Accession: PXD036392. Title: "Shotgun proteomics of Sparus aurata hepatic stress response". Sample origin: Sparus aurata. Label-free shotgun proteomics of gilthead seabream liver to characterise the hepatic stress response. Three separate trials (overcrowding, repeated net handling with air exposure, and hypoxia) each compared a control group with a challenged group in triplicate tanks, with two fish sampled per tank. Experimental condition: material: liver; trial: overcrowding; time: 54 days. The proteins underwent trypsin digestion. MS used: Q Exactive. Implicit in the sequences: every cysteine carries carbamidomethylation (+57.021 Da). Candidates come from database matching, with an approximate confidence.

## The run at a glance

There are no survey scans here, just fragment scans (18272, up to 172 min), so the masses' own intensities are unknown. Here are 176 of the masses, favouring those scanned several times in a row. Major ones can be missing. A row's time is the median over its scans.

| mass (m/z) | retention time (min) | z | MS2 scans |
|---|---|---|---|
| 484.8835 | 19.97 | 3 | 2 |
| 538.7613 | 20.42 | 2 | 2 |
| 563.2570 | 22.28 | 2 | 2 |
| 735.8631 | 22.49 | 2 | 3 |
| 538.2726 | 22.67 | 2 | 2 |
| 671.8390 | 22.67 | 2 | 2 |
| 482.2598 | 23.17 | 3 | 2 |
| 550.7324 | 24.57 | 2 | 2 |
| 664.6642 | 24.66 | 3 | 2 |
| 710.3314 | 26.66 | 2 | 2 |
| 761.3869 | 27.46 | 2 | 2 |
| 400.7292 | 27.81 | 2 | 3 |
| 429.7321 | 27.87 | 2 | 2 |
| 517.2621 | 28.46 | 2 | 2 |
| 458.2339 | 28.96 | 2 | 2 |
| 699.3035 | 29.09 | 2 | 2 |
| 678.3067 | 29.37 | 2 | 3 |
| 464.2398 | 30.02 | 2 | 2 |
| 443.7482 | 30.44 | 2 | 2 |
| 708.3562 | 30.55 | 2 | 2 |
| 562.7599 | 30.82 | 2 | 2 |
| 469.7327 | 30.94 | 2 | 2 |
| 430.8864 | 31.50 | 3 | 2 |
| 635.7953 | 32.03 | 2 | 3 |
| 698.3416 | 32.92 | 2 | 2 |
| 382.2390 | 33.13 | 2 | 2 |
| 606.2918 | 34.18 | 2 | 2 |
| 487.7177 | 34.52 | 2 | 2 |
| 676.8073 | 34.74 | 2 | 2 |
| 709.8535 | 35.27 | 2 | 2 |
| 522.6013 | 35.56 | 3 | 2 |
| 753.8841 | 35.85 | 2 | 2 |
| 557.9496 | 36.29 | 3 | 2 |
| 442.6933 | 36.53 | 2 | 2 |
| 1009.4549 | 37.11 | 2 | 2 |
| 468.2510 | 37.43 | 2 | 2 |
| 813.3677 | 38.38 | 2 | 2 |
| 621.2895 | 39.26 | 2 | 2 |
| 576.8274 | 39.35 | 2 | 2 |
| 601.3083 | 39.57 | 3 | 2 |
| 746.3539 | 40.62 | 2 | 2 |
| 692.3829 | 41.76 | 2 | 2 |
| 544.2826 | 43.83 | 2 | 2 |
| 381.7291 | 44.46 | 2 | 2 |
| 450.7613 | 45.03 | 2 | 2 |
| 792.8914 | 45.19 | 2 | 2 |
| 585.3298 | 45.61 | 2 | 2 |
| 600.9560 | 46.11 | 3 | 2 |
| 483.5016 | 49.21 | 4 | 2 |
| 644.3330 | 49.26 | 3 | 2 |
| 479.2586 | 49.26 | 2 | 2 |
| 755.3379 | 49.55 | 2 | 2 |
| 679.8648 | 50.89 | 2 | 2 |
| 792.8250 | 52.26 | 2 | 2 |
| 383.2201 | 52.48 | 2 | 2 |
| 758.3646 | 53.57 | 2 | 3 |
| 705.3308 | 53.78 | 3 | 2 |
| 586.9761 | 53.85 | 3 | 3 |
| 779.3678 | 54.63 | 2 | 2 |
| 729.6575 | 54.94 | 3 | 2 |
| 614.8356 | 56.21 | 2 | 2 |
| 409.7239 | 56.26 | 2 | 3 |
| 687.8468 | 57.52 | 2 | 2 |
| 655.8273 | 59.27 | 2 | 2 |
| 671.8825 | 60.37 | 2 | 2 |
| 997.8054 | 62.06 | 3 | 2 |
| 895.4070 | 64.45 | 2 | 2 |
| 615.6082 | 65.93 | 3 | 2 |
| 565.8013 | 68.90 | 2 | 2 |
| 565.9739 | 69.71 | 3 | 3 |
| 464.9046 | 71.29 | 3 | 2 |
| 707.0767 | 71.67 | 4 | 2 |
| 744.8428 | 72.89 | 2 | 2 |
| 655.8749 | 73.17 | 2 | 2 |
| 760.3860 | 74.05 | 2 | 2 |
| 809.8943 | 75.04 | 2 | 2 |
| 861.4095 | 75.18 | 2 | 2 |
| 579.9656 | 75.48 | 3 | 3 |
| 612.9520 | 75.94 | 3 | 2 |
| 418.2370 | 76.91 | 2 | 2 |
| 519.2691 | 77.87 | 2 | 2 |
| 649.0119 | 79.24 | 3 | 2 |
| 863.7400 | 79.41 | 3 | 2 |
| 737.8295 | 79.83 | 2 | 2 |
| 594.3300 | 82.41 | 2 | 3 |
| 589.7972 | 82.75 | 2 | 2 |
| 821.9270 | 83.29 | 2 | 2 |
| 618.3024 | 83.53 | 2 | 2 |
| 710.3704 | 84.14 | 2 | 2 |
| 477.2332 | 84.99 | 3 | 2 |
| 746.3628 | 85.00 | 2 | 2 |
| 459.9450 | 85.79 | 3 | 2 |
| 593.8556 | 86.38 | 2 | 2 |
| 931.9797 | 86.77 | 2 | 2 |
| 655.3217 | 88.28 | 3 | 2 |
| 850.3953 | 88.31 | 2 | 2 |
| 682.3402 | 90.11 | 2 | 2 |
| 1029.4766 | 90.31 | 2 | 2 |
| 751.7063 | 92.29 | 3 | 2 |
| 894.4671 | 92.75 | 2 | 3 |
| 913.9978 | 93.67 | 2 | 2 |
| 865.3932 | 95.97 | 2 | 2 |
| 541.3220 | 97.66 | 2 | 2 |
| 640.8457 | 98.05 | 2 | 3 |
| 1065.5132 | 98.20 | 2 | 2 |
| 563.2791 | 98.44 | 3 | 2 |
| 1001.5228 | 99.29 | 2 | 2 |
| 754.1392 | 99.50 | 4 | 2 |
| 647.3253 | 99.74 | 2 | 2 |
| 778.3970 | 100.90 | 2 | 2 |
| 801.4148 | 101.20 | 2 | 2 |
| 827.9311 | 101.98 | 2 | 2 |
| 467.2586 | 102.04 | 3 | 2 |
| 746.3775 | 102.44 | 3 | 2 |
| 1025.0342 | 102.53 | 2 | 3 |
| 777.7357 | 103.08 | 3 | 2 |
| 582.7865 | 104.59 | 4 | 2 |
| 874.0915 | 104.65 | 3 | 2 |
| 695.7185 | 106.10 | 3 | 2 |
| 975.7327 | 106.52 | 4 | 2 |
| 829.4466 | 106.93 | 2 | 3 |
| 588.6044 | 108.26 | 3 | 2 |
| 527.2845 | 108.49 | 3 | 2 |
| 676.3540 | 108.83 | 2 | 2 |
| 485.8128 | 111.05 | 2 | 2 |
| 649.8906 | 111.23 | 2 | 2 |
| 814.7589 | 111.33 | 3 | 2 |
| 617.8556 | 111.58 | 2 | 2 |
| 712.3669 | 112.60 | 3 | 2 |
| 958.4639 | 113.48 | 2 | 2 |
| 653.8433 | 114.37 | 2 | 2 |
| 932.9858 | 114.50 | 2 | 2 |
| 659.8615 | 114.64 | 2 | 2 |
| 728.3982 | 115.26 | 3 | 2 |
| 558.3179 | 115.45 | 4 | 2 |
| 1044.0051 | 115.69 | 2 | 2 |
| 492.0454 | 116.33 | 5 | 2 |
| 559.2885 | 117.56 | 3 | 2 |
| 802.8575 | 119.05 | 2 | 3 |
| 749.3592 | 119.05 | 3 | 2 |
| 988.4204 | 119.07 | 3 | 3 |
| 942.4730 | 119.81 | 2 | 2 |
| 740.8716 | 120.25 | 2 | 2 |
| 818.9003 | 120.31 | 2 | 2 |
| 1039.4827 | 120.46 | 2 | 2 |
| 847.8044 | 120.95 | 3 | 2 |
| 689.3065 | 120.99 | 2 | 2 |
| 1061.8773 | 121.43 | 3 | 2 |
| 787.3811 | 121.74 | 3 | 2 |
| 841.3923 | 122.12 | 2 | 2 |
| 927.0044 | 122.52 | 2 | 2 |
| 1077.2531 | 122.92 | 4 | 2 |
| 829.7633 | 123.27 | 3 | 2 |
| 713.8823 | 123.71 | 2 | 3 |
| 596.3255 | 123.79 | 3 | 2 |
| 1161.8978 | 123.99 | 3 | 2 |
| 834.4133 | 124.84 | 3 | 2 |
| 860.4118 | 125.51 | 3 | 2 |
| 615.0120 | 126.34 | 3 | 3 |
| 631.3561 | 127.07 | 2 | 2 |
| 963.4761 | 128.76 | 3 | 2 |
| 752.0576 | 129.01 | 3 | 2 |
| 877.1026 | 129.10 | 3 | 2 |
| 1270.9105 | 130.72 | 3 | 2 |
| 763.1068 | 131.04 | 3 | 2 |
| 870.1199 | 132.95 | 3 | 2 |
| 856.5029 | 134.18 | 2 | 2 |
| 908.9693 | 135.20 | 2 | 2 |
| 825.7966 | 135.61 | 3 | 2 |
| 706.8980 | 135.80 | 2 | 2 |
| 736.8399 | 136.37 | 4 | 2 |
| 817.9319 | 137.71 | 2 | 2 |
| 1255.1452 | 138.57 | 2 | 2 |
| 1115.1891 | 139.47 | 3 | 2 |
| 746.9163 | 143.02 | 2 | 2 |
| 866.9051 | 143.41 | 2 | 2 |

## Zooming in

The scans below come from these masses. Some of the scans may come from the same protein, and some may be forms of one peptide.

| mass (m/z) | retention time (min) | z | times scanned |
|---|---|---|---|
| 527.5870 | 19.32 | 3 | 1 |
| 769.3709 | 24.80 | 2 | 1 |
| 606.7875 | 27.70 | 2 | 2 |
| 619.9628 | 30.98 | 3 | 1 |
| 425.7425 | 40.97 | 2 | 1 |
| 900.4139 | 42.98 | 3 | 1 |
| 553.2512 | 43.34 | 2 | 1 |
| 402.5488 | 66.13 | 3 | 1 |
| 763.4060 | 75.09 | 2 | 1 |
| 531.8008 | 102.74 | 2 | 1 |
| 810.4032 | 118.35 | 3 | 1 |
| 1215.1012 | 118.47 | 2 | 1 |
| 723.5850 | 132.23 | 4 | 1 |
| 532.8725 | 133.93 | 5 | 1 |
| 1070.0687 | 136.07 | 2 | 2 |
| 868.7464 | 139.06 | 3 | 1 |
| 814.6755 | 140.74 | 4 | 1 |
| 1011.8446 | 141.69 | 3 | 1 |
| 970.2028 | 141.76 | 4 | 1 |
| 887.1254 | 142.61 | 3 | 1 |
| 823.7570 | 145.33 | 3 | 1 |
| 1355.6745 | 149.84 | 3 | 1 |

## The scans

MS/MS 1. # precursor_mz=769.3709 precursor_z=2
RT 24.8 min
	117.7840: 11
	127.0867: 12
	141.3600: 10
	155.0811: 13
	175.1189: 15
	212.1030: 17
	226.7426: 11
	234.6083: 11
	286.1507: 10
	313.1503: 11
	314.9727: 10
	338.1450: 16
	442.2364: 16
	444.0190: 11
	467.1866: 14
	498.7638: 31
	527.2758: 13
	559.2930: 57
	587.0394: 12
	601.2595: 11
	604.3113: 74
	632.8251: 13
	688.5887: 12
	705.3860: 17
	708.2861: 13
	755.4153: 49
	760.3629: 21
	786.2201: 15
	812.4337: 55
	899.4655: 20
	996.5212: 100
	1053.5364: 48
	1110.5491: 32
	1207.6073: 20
Proposed peptide: GESGPGGPSGPVGQAGAR, probability 99%
Protein: Collagen, type I, alpha 2 (COL1A2, A0A671TPX8)
Labelled peaks: 127.0867 int. GP-CO; 155.0811 int. GP; 175.1189 y(1); 212.1030 int. GPG; 286.1507 y(3)-NH3; 467.1866 b(6)-H2O; 498.7638 y(11)²⁺; 527.2758 y(12)²⁺; 559.2930 y(6); 604.3113 y(14)²⁺; 632.8251 y(15)²⁺; 708.2861 b(9)-H2O; 755.4153 y(8); 760.3629 p-H2O²⁺; 812.4337 y(9); 899.4655 y(10); 996.5212 y(11); 1053.5364 y(12); 1110.5491 y(13); 1207.6073 y(14)

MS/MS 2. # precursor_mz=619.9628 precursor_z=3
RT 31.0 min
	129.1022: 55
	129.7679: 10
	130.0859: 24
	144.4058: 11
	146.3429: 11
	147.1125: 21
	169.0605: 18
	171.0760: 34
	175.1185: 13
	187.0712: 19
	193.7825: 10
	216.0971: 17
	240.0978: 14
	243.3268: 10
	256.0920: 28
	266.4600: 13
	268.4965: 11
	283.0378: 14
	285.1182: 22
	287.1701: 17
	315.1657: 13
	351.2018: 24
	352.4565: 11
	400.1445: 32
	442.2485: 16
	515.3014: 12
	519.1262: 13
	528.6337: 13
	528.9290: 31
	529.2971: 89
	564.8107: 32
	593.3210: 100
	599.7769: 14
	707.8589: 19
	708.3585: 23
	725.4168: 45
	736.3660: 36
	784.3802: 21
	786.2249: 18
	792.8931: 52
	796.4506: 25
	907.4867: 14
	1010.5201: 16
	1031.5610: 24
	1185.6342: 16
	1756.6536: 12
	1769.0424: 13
Proposed peptide: EGSP[Oxidation]GNDGPP[Oxidation]GRP[Oxidation]GIAGFK, probability 75%
Protein: Collagen, type I, alpha 2 (COL1A2, A0A671TPX8), if the peptide is right
Labelled peaks: 129.1022 y(1)-H2O; 130.0859 y(1)-NH3; 147.1125 y(1); 169.0605 b(2)-H2O; 187.0712 b(2); 256.0920 b(3)-H2O; 285.1182 int. P[Oxidation]GN; 351.2018 y(3); 400.1445 int. P[Oxidation]GND; 528.9290 y(16)³⁺; 564.8107 y(11)²⁺; 593.3210 y(12)²⁺; 707.8589 y(14)²⁺; 708.3585 y(14)²⁺ M+1; 736.3660 y(15)²⁺; 784.3802 y(16)-NH3²⁺; 792.8931 y(16)²⁺; 1031.5610 y(10); 1185.6342 y(12)

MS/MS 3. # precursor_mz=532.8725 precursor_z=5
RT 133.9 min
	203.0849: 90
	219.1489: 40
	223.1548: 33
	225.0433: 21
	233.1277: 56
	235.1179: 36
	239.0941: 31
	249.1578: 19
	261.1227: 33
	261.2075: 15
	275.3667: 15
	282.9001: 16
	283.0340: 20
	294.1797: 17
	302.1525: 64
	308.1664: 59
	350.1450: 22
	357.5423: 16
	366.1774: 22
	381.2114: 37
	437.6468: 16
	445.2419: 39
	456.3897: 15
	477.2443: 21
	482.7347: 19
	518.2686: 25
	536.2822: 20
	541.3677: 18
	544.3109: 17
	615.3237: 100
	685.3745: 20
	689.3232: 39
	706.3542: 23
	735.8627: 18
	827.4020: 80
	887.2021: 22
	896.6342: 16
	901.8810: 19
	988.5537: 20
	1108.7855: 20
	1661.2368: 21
Proposed peptide: MAVFPYIAVHIDPEIHPDPHSFK, probability 90%
Protein: Cytochrome P450 family 8 subfamily B member 1, tandem duplicate 3 (CYP8B1, A0A671Y8T3)
Labelled peaks: 203.0849 b(2); 294.1797 y(2); 302.1525 b(3); 308.1664 y(5)²⁺; 350.1450 int. HPD; 366.1774 int. HID; 381.2114 y(3); 445.2419 int. PYIA; 477.2443 int. PEIH; 482.7347 y(8)²⁺; 518.2686 y(4); 544.3109 int. PYIAV; 615.3237 y(5); 689.3232 int. PEIHPD; 827.4020 y(7)

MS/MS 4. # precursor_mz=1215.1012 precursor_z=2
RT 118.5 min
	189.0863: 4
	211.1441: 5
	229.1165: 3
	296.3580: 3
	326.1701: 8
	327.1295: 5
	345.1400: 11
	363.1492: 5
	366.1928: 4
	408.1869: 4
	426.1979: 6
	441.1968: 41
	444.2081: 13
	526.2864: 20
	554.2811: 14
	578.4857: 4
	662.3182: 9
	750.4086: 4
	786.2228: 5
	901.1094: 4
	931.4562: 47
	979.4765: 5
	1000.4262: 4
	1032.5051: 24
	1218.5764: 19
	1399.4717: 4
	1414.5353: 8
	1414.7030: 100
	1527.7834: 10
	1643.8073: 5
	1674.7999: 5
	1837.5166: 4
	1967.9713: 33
Proposed peptide: TSSSVPLDDIPVWTPTAGGSGQTR, probability 90%
Protein: Mono-ADP ribosylhydrolase 1 (MACROD1, A0A671X1P6)
Labelled peaks: 189.0863 b(2); 211.1441 int. PL; 229.1165 int. LD; 326.1701 int. PLD; 345.1400 b(4)-H2O; 363.1492 b(4); 441.1968 int. PLDD; 444.2081 b(5)-H2O; 554.2811 int. PLDDI; 662.3182 y(7); 931.4562 y(10); 1032.5051 y(11); 1218.5764 y(12); 1414.7030 y(14); 1527.7834 y(15); 1967.9713 y(19)

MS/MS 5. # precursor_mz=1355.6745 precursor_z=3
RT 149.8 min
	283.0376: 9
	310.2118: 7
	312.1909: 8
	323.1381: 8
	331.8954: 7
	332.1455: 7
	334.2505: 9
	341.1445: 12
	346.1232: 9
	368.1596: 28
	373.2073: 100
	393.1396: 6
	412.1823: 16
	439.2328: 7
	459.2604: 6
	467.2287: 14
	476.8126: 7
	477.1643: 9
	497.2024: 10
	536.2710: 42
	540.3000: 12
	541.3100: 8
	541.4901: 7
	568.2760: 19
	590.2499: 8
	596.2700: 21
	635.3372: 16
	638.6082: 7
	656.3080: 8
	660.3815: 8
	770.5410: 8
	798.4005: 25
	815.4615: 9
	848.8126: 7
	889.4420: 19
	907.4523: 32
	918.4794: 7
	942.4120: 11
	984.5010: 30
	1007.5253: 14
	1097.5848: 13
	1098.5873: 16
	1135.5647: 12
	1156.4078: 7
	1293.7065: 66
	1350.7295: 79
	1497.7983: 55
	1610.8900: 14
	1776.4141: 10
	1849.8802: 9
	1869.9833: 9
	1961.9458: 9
Proposed peptide: GYFVEPTIVETSDPQDAIM[Oxidation]SEEIFGPVLSVYVYPEK, probability 70%; else GYFVEPTIVETSDP[Oxidation]QDAIMSEEIFGPVLSVYVYPEK, probability 20%
Positional isomers that this scan does not fully resolve.
Protein: L-glutamate gamma-semialdehyde dehydrogenase (ALDH4A1, A0A671VPN3)
Labelled peaks, assuming the first: 310.2118 int. PVL; 312.1909 int. PTI; 341.1445 int. DPQ; 346.1232 int. SEE; 368.1596 b(3); 373.2073 y(3); 412.1823 int. PQDA; 439.2328 a(4); 467.2287 b(4); 536.2710 y(4); 540.3000 int. PTIVE; 568.2760 a(5); 596.2700 b(5); 635.3372 y(5); 798.4005 y(6); 889.4420 b(8)-H2O; 907.4523 b(8); 984.5010 y(8); 1097.5848 y(9); 1098.5873 y(9) M+1; 1135.5647 b(10); 1293.7065 y(11); 1350.7295 y(12); 1497.7983 y(13); 1610.8900 y(14)

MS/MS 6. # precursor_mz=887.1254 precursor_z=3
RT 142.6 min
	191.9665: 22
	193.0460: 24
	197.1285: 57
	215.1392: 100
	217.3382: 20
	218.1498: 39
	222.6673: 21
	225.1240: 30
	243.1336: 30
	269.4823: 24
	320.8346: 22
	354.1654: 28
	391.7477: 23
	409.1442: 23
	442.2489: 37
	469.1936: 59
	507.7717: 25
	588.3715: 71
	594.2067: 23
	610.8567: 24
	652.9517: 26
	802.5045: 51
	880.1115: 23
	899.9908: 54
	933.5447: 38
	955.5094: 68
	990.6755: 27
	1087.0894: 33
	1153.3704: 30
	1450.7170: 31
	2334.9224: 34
Proposed peptide: ELEDFVQSSGEHGVIVMTLGTLVAK, probability 90%
Protein: a variant or close relative of Uncharacterized protein (A0A671VJU6)
Labelled peaks: 215.1392 a(2); 218.1498 y(2); 225.1240 b(2)-H2O; 243.1336 b(2); 354.1654 b(3)-H2O; 469.1936 b(4)-H2O; 588.3715 y(6); 802.5045 y(8); 899.9908 y(18)²⁺; 933.5447 y(9); 955.5094 y(19)-NH3²⁺; 1087.0894 y(21)²⁺

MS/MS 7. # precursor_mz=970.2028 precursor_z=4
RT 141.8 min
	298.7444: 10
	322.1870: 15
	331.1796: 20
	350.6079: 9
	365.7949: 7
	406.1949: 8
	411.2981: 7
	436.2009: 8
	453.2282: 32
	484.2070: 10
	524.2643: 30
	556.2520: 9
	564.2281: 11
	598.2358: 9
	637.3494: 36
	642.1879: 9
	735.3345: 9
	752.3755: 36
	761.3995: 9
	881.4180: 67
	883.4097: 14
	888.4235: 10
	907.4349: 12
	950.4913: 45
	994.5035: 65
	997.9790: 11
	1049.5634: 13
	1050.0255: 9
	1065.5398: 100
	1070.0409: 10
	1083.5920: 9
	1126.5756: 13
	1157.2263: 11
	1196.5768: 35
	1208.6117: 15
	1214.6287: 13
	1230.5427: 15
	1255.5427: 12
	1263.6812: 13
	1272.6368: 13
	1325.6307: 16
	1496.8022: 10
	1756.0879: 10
Proposed peptide: MGAVSQTNVNLVGSHCGVSIGEDGPSQMALEDLAMFR, probability 90%
Protein: Transketolase (TKTL2, A0A671UQV0)
Labelled peaks: 322.1870 y(2); 436.2009 y(3)-NH3; 453.2282 y(3); 524.2643 y(4); 556.2520 b(6)-H2O; 637.3494 y(5); 752.3755 y(6); 881.4180 y(7); 888.4235 b(9); 994.5035 y(8); 997.9790 b(20)-NH3²⁺; 1065.5398 y(9); 1196.5768 y(10); 1214.6287 b(12)

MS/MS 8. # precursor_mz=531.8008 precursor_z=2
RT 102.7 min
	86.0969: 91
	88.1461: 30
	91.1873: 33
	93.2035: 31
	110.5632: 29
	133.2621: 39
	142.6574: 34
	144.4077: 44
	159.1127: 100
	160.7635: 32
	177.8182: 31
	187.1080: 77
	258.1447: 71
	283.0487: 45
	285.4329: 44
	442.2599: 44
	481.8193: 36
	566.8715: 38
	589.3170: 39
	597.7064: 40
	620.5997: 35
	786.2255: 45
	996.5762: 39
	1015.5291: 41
Proposed peptide: SVAAIADFIR, probability 90%
Protein: Endoplasmic reticulum protein 44 (ERP44, A0A671UG09)
Labelled peaks: 86.0969 immonium L/I; 159.1127 a(2); 187.1080 b(2); 258.1447 b(3); 442.2599 b(5)

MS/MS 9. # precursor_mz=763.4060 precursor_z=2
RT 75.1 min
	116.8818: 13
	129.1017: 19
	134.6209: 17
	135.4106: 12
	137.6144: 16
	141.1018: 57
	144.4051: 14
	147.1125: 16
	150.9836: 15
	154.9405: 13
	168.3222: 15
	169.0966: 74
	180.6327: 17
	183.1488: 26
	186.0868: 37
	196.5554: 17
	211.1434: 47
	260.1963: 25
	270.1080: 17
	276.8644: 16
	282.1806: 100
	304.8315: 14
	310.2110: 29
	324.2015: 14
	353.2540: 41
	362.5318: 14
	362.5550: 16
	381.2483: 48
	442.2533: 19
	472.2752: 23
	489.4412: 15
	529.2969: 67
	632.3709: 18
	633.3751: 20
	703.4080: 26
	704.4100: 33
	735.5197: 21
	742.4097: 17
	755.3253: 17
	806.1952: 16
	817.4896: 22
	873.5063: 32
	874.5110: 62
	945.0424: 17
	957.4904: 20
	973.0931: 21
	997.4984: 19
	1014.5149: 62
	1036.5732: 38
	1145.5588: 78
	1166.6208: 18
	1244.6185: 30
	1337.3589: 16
Proposed peptide: APLVMGNTNVGPDIK, probability 99%
Protein: Xanthine dehydrogenase/oxidase (LOC115577014, A0A671YSL1)
Labelled peaks: 129.1017 y(1)-H2O; 141.1018 a(2); 147.1125 y(1); 169.0966 b(2); 183.1488 int. PL-CO; 211.1434 int. PL; 260.1963 y(2); 270.1080 int. GPD; 282.1806 b(3); 310.2110 int. PLV; 353.2540 a(4); 381.2483 b(4); 472.2752 y(4); 529.2969 y(5); 742.4097 y(7); 957.4904 y(9); 1014.5149 y(10); 1145.5588 y(11); 1244.6185 y(12)

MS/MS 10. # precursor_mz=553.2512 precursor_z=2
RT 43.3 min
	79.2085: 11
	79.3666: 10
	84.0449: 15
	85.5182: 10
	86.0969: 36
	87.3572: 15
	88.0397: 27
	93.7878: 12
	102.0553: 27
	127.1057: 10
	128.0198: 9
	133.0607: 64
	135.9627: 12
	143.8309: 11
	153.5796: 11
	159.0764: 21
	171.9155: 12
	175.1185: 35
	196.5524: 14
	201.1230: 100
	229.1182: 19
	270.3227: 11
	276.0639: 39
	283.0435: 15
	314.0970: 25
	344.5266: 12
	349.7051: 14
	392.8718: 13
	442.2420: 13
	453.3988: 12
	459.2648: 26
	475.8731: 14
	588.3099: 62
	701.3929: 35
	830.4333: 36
Proposed peptide: DCELENAVR, probability 99%
Protein: Aldehyde dehydrogenase 9 family, member A1a, tandem duplicate 1 (ALDH9A1, A0A671UY79)
Labelled peaks: 84.0449 immonium E-H2O; 86.0969 immonium L/I; 88.0397 a(1); 102.0553 immonium E; 175.1185 y(1); 276.0639 b(2); 442.2420 y(4)-NH3; 459.2648 y(4); 588.3099 y(5); 701.3929 y(6); 830.4333 y(7)

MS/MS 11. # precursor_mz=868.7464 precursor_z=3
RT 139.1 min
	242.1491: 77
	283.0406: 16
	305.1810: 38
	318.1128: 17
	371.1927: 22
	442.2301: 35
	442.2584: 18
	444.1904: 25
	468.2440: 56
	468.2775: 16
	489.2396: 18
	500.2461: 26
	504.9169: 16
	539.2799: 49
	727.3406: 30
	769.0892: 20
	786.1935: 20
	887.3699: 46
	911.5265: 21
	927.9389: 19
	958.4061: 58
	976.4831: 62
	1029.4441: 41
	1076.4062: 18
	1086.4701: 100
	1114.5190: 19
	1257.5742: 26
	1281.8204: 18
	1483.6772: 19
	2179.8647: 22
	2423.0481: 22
Proposed peptide: LQFVDMATGSLGQGLGAACGMAYTGK, probability 90%
Protein: Transketolase (TKTL2, A0A671UQV0)
Labelled peaks: 242.1491 b(2); 305.1810 y(3); 318.1128 int. DMA; 444.1904 y(8)²⁺; 468.2440 y(4); 539.2799 y(5); 727.3406 y(7); 887.3699 y(8); 958.4061 y(9); 1029.4441 y(10); 1086.4701 y(11)

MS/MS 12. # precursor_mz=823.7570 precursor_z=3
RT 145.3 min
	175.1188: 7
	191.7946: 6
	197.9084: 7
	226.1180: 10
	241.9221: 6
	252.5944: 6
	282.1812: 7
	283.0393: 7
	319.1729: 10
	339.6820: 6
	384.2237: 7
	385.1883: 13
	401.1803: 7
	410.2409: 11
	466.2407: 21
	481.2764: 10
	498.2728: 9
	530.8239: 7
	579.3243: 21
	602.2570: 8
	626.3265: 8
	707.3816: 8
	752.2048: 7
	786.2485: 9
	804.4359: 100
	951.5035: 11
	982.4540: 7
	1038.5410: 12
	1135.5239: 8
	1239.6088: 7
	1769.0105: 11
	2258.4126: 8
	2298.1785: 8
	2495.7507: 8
Proposed peptide: ISFPAIQAAPSFSNSFPQIFGSR, probability 90%
Protein: Tryptophan--tRNA ligase, cytoplasmic (WARS1, A0A671TUY3)
Labelled peaks: 175.1188 y(1); 226.1180 int. PQ; 282.1812 int. PAI; 319.1729 y(3); 384.2237 int. AIQA; 410.2409 int. PAIQ; 466.2407 y(4); 481.2764 int. PAIQA; 498.2728 b(5)-H2O; 579.3243 y(5); 707.3816 y(6); 804.4359 y(7); 951.5035 y(8); 1038.5410 y(9); 1239.6088 y(11)

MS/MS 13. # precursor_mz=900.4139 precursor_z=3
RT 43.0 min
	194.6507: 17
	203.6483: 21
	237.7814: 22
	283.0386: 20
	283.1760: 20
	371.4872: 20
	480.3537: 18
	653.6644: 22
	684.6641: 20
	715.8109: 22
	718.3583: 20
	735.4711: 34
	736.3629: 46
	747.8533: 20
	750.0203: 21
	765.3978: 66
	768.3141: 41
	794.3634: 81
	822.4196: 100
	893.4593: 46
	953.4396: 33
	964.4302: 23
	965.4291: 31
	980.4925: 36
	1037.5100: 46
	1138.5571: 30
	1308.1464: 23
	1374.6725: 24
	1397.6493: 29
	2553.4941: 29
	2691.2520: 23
Proposed peptide: GHP[Oxidation]GLQGMP[Oxidation]GPSGPSGDTGSAGPNGPAGPR, probability 35%; else GHPGLQGM[Oxidation]P[Oxidation]GPSGPSGDTGSAGPNGPAGPR, probability 5%
Positional isomers that this scan does not fully resolve.
Protein: Collagen, type I, alpha 2 (COL1A2, A0A671TPX8), if the peptide is right
Labelled peaks, assuming the first: 747.8533 y(17)²⁺; 765.3978 y(8); 794.3634 b(8); 822.4196 y(9); 893.4593 y(10); 953.4396 y(22)²⁺; 964.4302 b(10); 980.4925 y(11); 1037.5100 y(12); 1138.5571 y(13); 1397.6493 y(16)

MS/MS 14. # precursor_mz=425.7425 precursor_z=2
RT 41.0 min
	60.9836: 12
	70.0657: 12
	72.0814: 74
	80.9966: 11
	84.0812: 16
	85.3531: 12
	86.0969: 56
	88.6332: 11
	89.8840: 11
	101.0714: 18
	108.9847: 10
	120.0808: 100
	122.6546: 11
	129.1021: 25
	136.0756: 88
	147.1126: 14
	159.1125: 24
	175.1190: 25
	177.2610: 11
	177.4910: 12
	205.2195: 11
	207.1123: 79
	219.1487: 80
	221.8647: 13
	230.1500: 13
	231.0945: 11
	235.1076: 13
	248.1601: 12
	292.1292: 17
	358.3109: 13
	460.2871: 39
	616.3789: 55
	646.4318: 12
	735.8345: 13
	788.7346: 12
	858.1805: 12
Proposed peptide: AYGVALTR, probability 50%
Protein: Transketolase (TKTL2, A0A671UQV0), if the peptide is right
Labelled peaks: 72.0814 immonium V; 86.0969 immonium L/I; 136.0756 immonium Y; 175.1190 y(1); 207.1123 a(2); 235.1076 b(2); 292.1292 b(3); 460.2871 y(4); 616.3789 y(6)

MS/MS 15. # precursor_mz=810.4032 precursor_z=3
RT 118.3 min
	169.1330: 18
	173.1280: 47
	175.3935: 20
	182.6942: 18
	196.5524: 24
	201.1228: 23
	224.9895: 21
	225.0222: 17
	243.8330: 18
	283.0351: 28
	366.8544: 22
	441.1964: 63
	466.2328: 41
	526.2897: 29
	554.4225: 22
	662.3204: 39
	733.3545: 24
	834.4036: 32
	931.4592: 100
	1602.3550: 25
Proposed peptide: TSSSVPLDDIPVWTPTAGGSGQTR, probability 60%
Protein: Mono-ADP ribosylhydrolase 1 (MACROD1, A0A671X1P6), if the peptide is right
Labelled peaks: 441.1964 int. PLDD; 466.2328 y(10)²⁺; 662.3204 y(7); 733.3545 y(8); 834.4036 y(9); 931.4592 y(10)

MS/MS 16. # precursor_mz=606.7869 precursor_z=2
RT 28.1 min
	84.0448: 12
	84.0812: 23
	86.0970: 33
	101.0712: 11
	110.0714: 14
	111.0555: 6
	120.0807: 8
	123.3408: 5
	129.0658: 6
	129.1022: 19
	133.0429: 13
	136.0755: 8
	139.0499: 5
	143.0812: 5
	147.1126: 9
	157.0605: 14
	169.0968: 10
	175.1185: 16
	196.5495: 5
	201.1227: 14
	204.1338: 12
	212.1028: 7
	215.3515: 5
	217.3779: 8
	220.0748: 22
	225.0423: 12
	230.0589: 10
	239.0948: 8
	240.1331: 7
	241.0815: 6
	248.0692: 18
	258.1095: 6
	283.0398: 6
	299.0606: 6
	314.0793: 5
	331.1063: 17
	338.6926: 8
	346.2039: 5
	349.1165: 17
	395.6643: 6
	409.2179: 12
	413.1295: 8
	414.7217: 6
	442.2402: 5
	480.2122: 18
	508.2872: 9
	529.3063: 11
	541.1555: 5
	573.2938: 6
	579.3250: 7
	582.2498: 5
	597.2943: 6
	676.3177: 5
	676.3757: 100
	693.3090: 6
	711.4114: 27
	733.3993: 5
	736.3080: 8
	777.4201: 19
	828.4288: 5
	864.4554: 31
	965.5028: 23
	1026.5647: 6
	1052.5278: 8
Proposed peptide: CSTSTPAVYAR, probability 99%
Protein: chymotrypsin (Q4QY74)
Labelled peaks: 133.0429 a(1); 136.0755 immonium Y; 169.0968 int. PA; 175.1185 y(1); 220.0748 a(2); 230.0589 b(2)-H2O; 248.0692 b(2); 331.1063 b(3)-H2O; 338.6926 y(6)²⁺; 349.1165 b(3); 409.2179 y(3); 508.2872 y(4); 579.3250 y(5); 676.3757 y(6); 777.4201 y(7); 864.4554 y(8); 965.5028 y(9); 1052.5278 y(10)

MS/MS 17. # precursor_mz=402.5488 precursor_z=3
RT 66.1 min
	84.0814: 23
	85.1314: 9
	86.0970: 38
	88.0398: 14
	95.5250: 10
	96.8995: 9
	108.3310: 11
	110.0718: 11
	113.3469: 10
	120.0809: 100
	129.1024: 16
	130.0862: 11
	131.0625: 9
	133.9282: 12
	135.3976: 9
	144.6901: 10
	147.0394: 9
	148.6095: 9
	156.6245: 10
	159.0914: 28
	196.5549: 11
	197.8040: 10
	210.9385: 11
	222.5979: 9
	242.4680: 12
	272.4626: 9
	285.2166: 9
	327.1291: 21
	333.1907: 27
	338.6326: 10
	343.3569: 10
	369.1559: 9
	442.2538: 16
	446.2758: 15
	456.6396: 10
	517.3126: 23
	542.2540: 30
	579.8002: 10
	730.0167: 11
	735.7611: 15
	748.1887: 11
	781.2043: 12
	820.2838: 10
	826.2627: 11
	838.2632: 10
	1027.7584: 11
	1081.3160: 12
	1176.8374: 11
Proposed peptide: KSPNDFALWK, probability 90%
Protein: Cysteine--tRNA ligase, cytoplasmic (CARS1, A0A671X7Q2)
Labelled peaks: 84.0814 immonium K-NH3; 86.0970 immonium L/I; 88.0398 immonium D; 120.0809 immonium F; 129.1024 y(1)-H2O; 130.0862 y(1)-NH3; 159.0914 immonium W; 327.1291 int. PND; 333.1907 y(2); 446.2758 y(3); 517.3126 y(4); 542.2540 b(5)

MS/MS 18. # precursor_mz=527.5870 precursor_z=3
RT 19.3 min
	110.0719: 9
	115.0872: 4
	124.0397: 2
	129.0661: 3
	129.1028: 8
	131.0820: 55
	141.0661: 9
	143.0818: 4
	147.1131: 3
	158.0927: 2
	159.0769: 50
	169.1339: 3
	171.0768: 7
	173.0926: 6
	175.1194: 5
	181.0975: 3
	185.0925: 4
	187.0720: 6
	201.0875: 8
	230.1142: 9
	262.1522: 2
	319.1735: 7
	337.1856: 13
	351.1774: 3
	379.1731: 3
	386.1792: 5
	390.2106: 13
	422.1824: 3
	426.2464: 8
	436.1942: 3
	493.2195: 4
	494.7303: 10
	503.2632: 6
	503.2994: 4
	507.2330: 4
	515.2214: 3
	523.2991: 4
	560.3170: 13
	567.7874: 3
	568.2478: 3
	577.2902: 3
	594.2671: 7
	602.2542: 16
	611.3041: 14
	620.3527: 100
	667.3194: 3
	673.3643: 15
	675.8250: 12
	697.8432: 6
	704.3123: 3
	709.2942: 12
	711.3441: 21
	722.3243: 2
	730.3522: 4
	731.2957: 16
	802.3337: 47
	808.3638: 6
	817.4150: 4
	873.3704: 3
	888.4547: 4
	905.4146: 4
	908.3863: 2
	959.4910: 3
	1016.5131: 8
Proposed peptide: GEP[Oxidation]GAHGAAGSP[Oxidation]GLAGSR, probability 70%
Protein: Collagen, type I, alpha 2 (COL1A2, A0A671TPX8), if the peptide is right
Labelled peaks: 110.0719 immonium H; 158.0927 y(1)-NH3; 159.0769 a(2); 175.1194 y(1); 187.0720 b(2); 262.1522 y(2); 319.1735 y(3); 337.1856 y(7)²⁺; 379.1731 int. P[Oxidation]GAH; 390.2106 y(4); 436.1942 int. P[Oxidation]GAHG; 503.2994 y(5); 507.2330 int. P[Oxidation]GAHGA; 560.3170 y(6); 577.2902 y(13)²⁺; 673.3643 y(7); 697.8432 y(16)²⁺; 817.4150 y(9); 888.4547 y(10); 908.3863 b(11); 959.4910 y(11); 1016.5131 y(12)

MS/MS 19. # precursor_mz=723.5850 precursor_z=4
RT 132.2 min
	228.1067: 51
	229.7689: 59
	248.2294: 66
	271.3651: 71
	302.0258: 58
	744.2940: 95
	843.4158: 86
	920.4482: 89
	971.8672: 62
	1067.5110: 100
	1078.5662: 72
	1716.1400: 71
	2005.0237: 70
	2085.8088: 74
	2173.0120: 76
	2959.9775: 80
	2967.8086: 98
Proposed peptide: DQHDTFFLSDPALAHEFPQDYLER, probability 60%
Protein: Phenylalanine--tRNA ligase alpha subunit (FARSA, A0A671Y4H1), if the peptide is right
Labelled peaks: 744.2940 b(6); 843.4158 y(14)²⁺; 920.4482 y(7); 1067.5110 y(8)

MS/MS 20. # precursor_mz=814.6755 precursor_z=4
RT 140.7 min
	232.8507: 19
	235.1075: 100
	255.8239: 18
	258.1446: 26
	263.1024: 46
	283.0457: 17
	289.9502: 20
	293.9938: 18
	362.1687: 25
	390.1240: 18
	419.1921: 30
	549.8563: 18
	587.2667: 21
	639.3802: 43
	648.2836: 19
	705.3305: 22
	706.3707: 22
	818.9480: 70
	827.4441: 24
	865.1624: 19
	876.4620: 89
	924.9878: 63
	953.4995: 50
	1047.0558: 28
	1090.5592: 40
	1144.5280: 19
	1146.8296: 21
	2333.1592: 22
Proposed peptide: DFVGLSFPTISSVGPN[Deamidated]GAIIHYRPLPETNR, probability 60%
Protein: Xaa-Pro aminopeptidase 1 (XPNPEP1, A0A671WIK1), if the peptide is right
Labelled peaks: 235.1075 a(2); 258.1446 int. GLS; 263.1024 b(2); 362.1687 b(3); 419.1921 b(4); 818.9480 y(14)²⁺; 876.4620 y(15)²⁺; 924.9878 y(16)²⁺; 953.4995 y(17)²⁺

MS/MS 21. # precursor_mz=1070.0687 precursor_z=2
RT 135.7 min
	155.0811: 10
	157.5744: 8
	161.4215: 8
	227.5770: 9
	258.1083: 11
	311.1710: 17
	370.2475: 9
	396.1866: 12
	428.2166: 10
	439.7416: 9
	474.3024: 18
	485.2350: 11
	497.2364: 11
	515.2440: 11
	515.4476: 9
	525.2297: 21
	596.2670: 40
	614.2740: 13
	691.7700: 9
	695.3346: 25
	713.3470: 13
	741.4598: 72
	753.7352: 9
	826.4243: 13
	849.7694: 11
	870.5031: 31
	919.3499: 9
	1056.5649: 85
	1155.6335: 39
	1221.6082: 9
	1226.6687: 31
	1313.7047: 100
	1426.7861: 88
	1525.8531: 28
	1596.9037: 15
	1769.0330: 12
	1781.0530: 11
Proposed peptide: EGGLGEAVLSAVGEEPGIVVTR, probability 90%
Protein: Transketolase (TKTL2, A0A671UQV0)
Labelled peaks: 155.0811 int. PG; 258.1083 int. GEA; 396.1866 b(5)-H2O; 474.3024 y(4); 525.2297 b(6)-H2O; 596.2670 b(7)-H2O; 614.2740 b(7); 695.3346 b(8)-H2O; 713.3470 b(8); 741.4598 y(7); 826.4243 b(9); 870.5031 y(8); 1056.5649 y(10); 1155.6335 y(11); 1226.6687 y(12); 1313.7047 y(13); 1426.7861 y(14); 1525.8531 y(15); 1596.9037 y(16)

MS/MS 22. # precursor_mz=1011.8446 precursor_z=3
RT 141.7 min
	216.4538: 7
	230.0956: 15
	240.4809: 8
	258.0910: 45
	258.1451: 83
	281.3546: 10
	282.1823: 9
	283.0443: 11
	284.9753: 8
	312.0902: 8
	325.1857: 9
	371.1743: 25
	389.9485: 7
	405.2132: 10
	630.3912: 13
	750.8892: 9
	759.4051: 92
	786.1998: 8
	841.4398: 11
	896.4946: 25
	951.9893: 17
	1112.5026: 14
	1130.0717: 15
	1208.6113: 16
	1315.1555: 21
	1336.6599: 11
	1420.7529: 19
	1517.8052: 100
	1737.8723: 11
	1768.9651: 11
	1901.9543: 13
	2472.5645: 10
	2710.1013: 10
Proposed peptide: SVAFPCISTGIYGYPPEQAVHEALATVR, probability 90%
Protein: Mono-ADP ribosylhydrolase 1 (MACROD1, A0A671X1P6)
Labelled peaks: 230.0956 int. PC-CO; 258.0910 int. PC; 258.1451 b(3); 371.1743 int. PCI; 405.2132 b(4); 630.3912 y(6); 750.8892 y(14)-NH3²⁺; 759.4051 y(14)²⁺; 896.4946 y(8); 1130.0717 y(21)²⁺; 1315.1555 y(24)²⁺; 1420.7529 y(13); 1517.8052 y(14)

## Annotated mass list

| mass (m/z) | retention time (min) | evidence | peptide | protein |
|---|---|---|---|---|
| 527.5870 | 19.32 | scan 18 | GEP[Oxidation]GAHGAAGSP[Oxidation]GLAGSR (uncertain) | COL1A2, if the peptide is right |
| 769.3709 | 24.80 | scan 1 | GESGPGGPSGPVGQAGAR | COL1A2 |
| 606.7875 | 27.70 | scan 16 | CSTSTPAVYAR | chymotrypsin (Q4QY74) |
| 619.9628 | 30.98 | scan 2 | EGSP[Oxidation]GNDGPP[Oxidation]GRP[Oxidation]GIAGFK (uncertain) | COL1A2, if the peptide is right |
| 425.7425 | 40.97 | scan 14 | AYGVALTR (uncertain) | TKTL2, if the peptide is right |
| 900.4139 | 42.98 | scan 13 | GHP[Oxidation]GLQGMP[Oxidation]GPSGPSGDTGSAGPNGPAGPR (only a guess) | COL1A2, if the peptide is right |
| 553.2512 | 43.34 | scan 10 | DCELENAVR | ALDH9A1 |
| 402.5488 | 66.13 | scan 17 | KSPNDFALWK | CARS1 |
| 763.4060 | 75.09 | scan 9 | APLVMGNTNVGPDIK | Xanthine dehydrogenase/oxidase (A0A671YSL1) |
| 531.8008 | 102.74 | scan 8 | SVAAIADFIR | ERP44 |
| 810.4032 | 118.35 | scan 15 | TSSSVPLDDIPVWTPTAGGSGQTR (uncertain) | MACROD1, if the peptide is right |
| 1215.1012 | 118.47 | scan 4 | TSSSVPLDDIPVWTPTAGGSGQTR | MACROD1 |
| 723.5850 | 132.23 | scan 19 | DQHDTFFLSDPALAHEFPQDYLER (uncertain) | FARSA, if the peptide is right |
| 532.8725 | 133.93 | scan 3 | MAVFPYIAVHIDPEIHPDPHSFK | CYP8B1 |
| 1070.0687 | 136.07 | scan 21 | EGGLGEAVLSAVGEEPGIVVTR | TKTL2 |
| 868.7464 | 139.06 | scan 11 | LQFVDMATGSLGQGLGAACGMAYTGK | TKTL2 |
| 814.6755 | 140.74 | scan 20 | DFVGLSFPTISSVGPN[Deamidated]GAIIHYRPLPETNR (uncertain) | XPNPEP1, if the peptide is right |
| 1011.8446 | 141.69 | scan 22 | SVAFPCISTGIYGYPPEQAVHEALATVR | MACROD1 |
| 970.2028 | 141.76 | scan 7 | MGAVSQTNVNLVGSHCGVSIGEDGPSQMALEDLAMFR | TKTL2 |
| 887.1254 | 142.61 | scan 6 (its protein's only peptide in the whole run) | ELEDFVQSSGEHGVIVMTLGTLVAK | a variant or close relative of Uncharacterized protein (A0A671VJU6) (rests on one peptide) |
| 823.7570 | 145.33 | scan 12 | ISFPAIQAAPSFSNSFPQIFGSR | WARS1 |
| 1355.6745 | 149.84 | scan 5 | GYFVEPTIVETSDPQDAIM[Oxidation]SEEIFGPVLSVYVYPEK (site uncertain) | ALDH4A1 |

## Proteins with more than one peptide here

- Scans 4 and 22: 2 peptides of Mono-ADP ribosylhydrolase 1 (MACROD1, A0A671X1P6). These scans cover residues 155-178 and 296-323 of its 370 residues. Scan 15 may belong here too.
- Scans 7, 11 and 21: 3 peptides of Transketolase (TKTL2, A0A671UQV0). These scans cover residues 115-140, 406-442 and 569-590 of its 626 residues. Scan 14 may belong here too.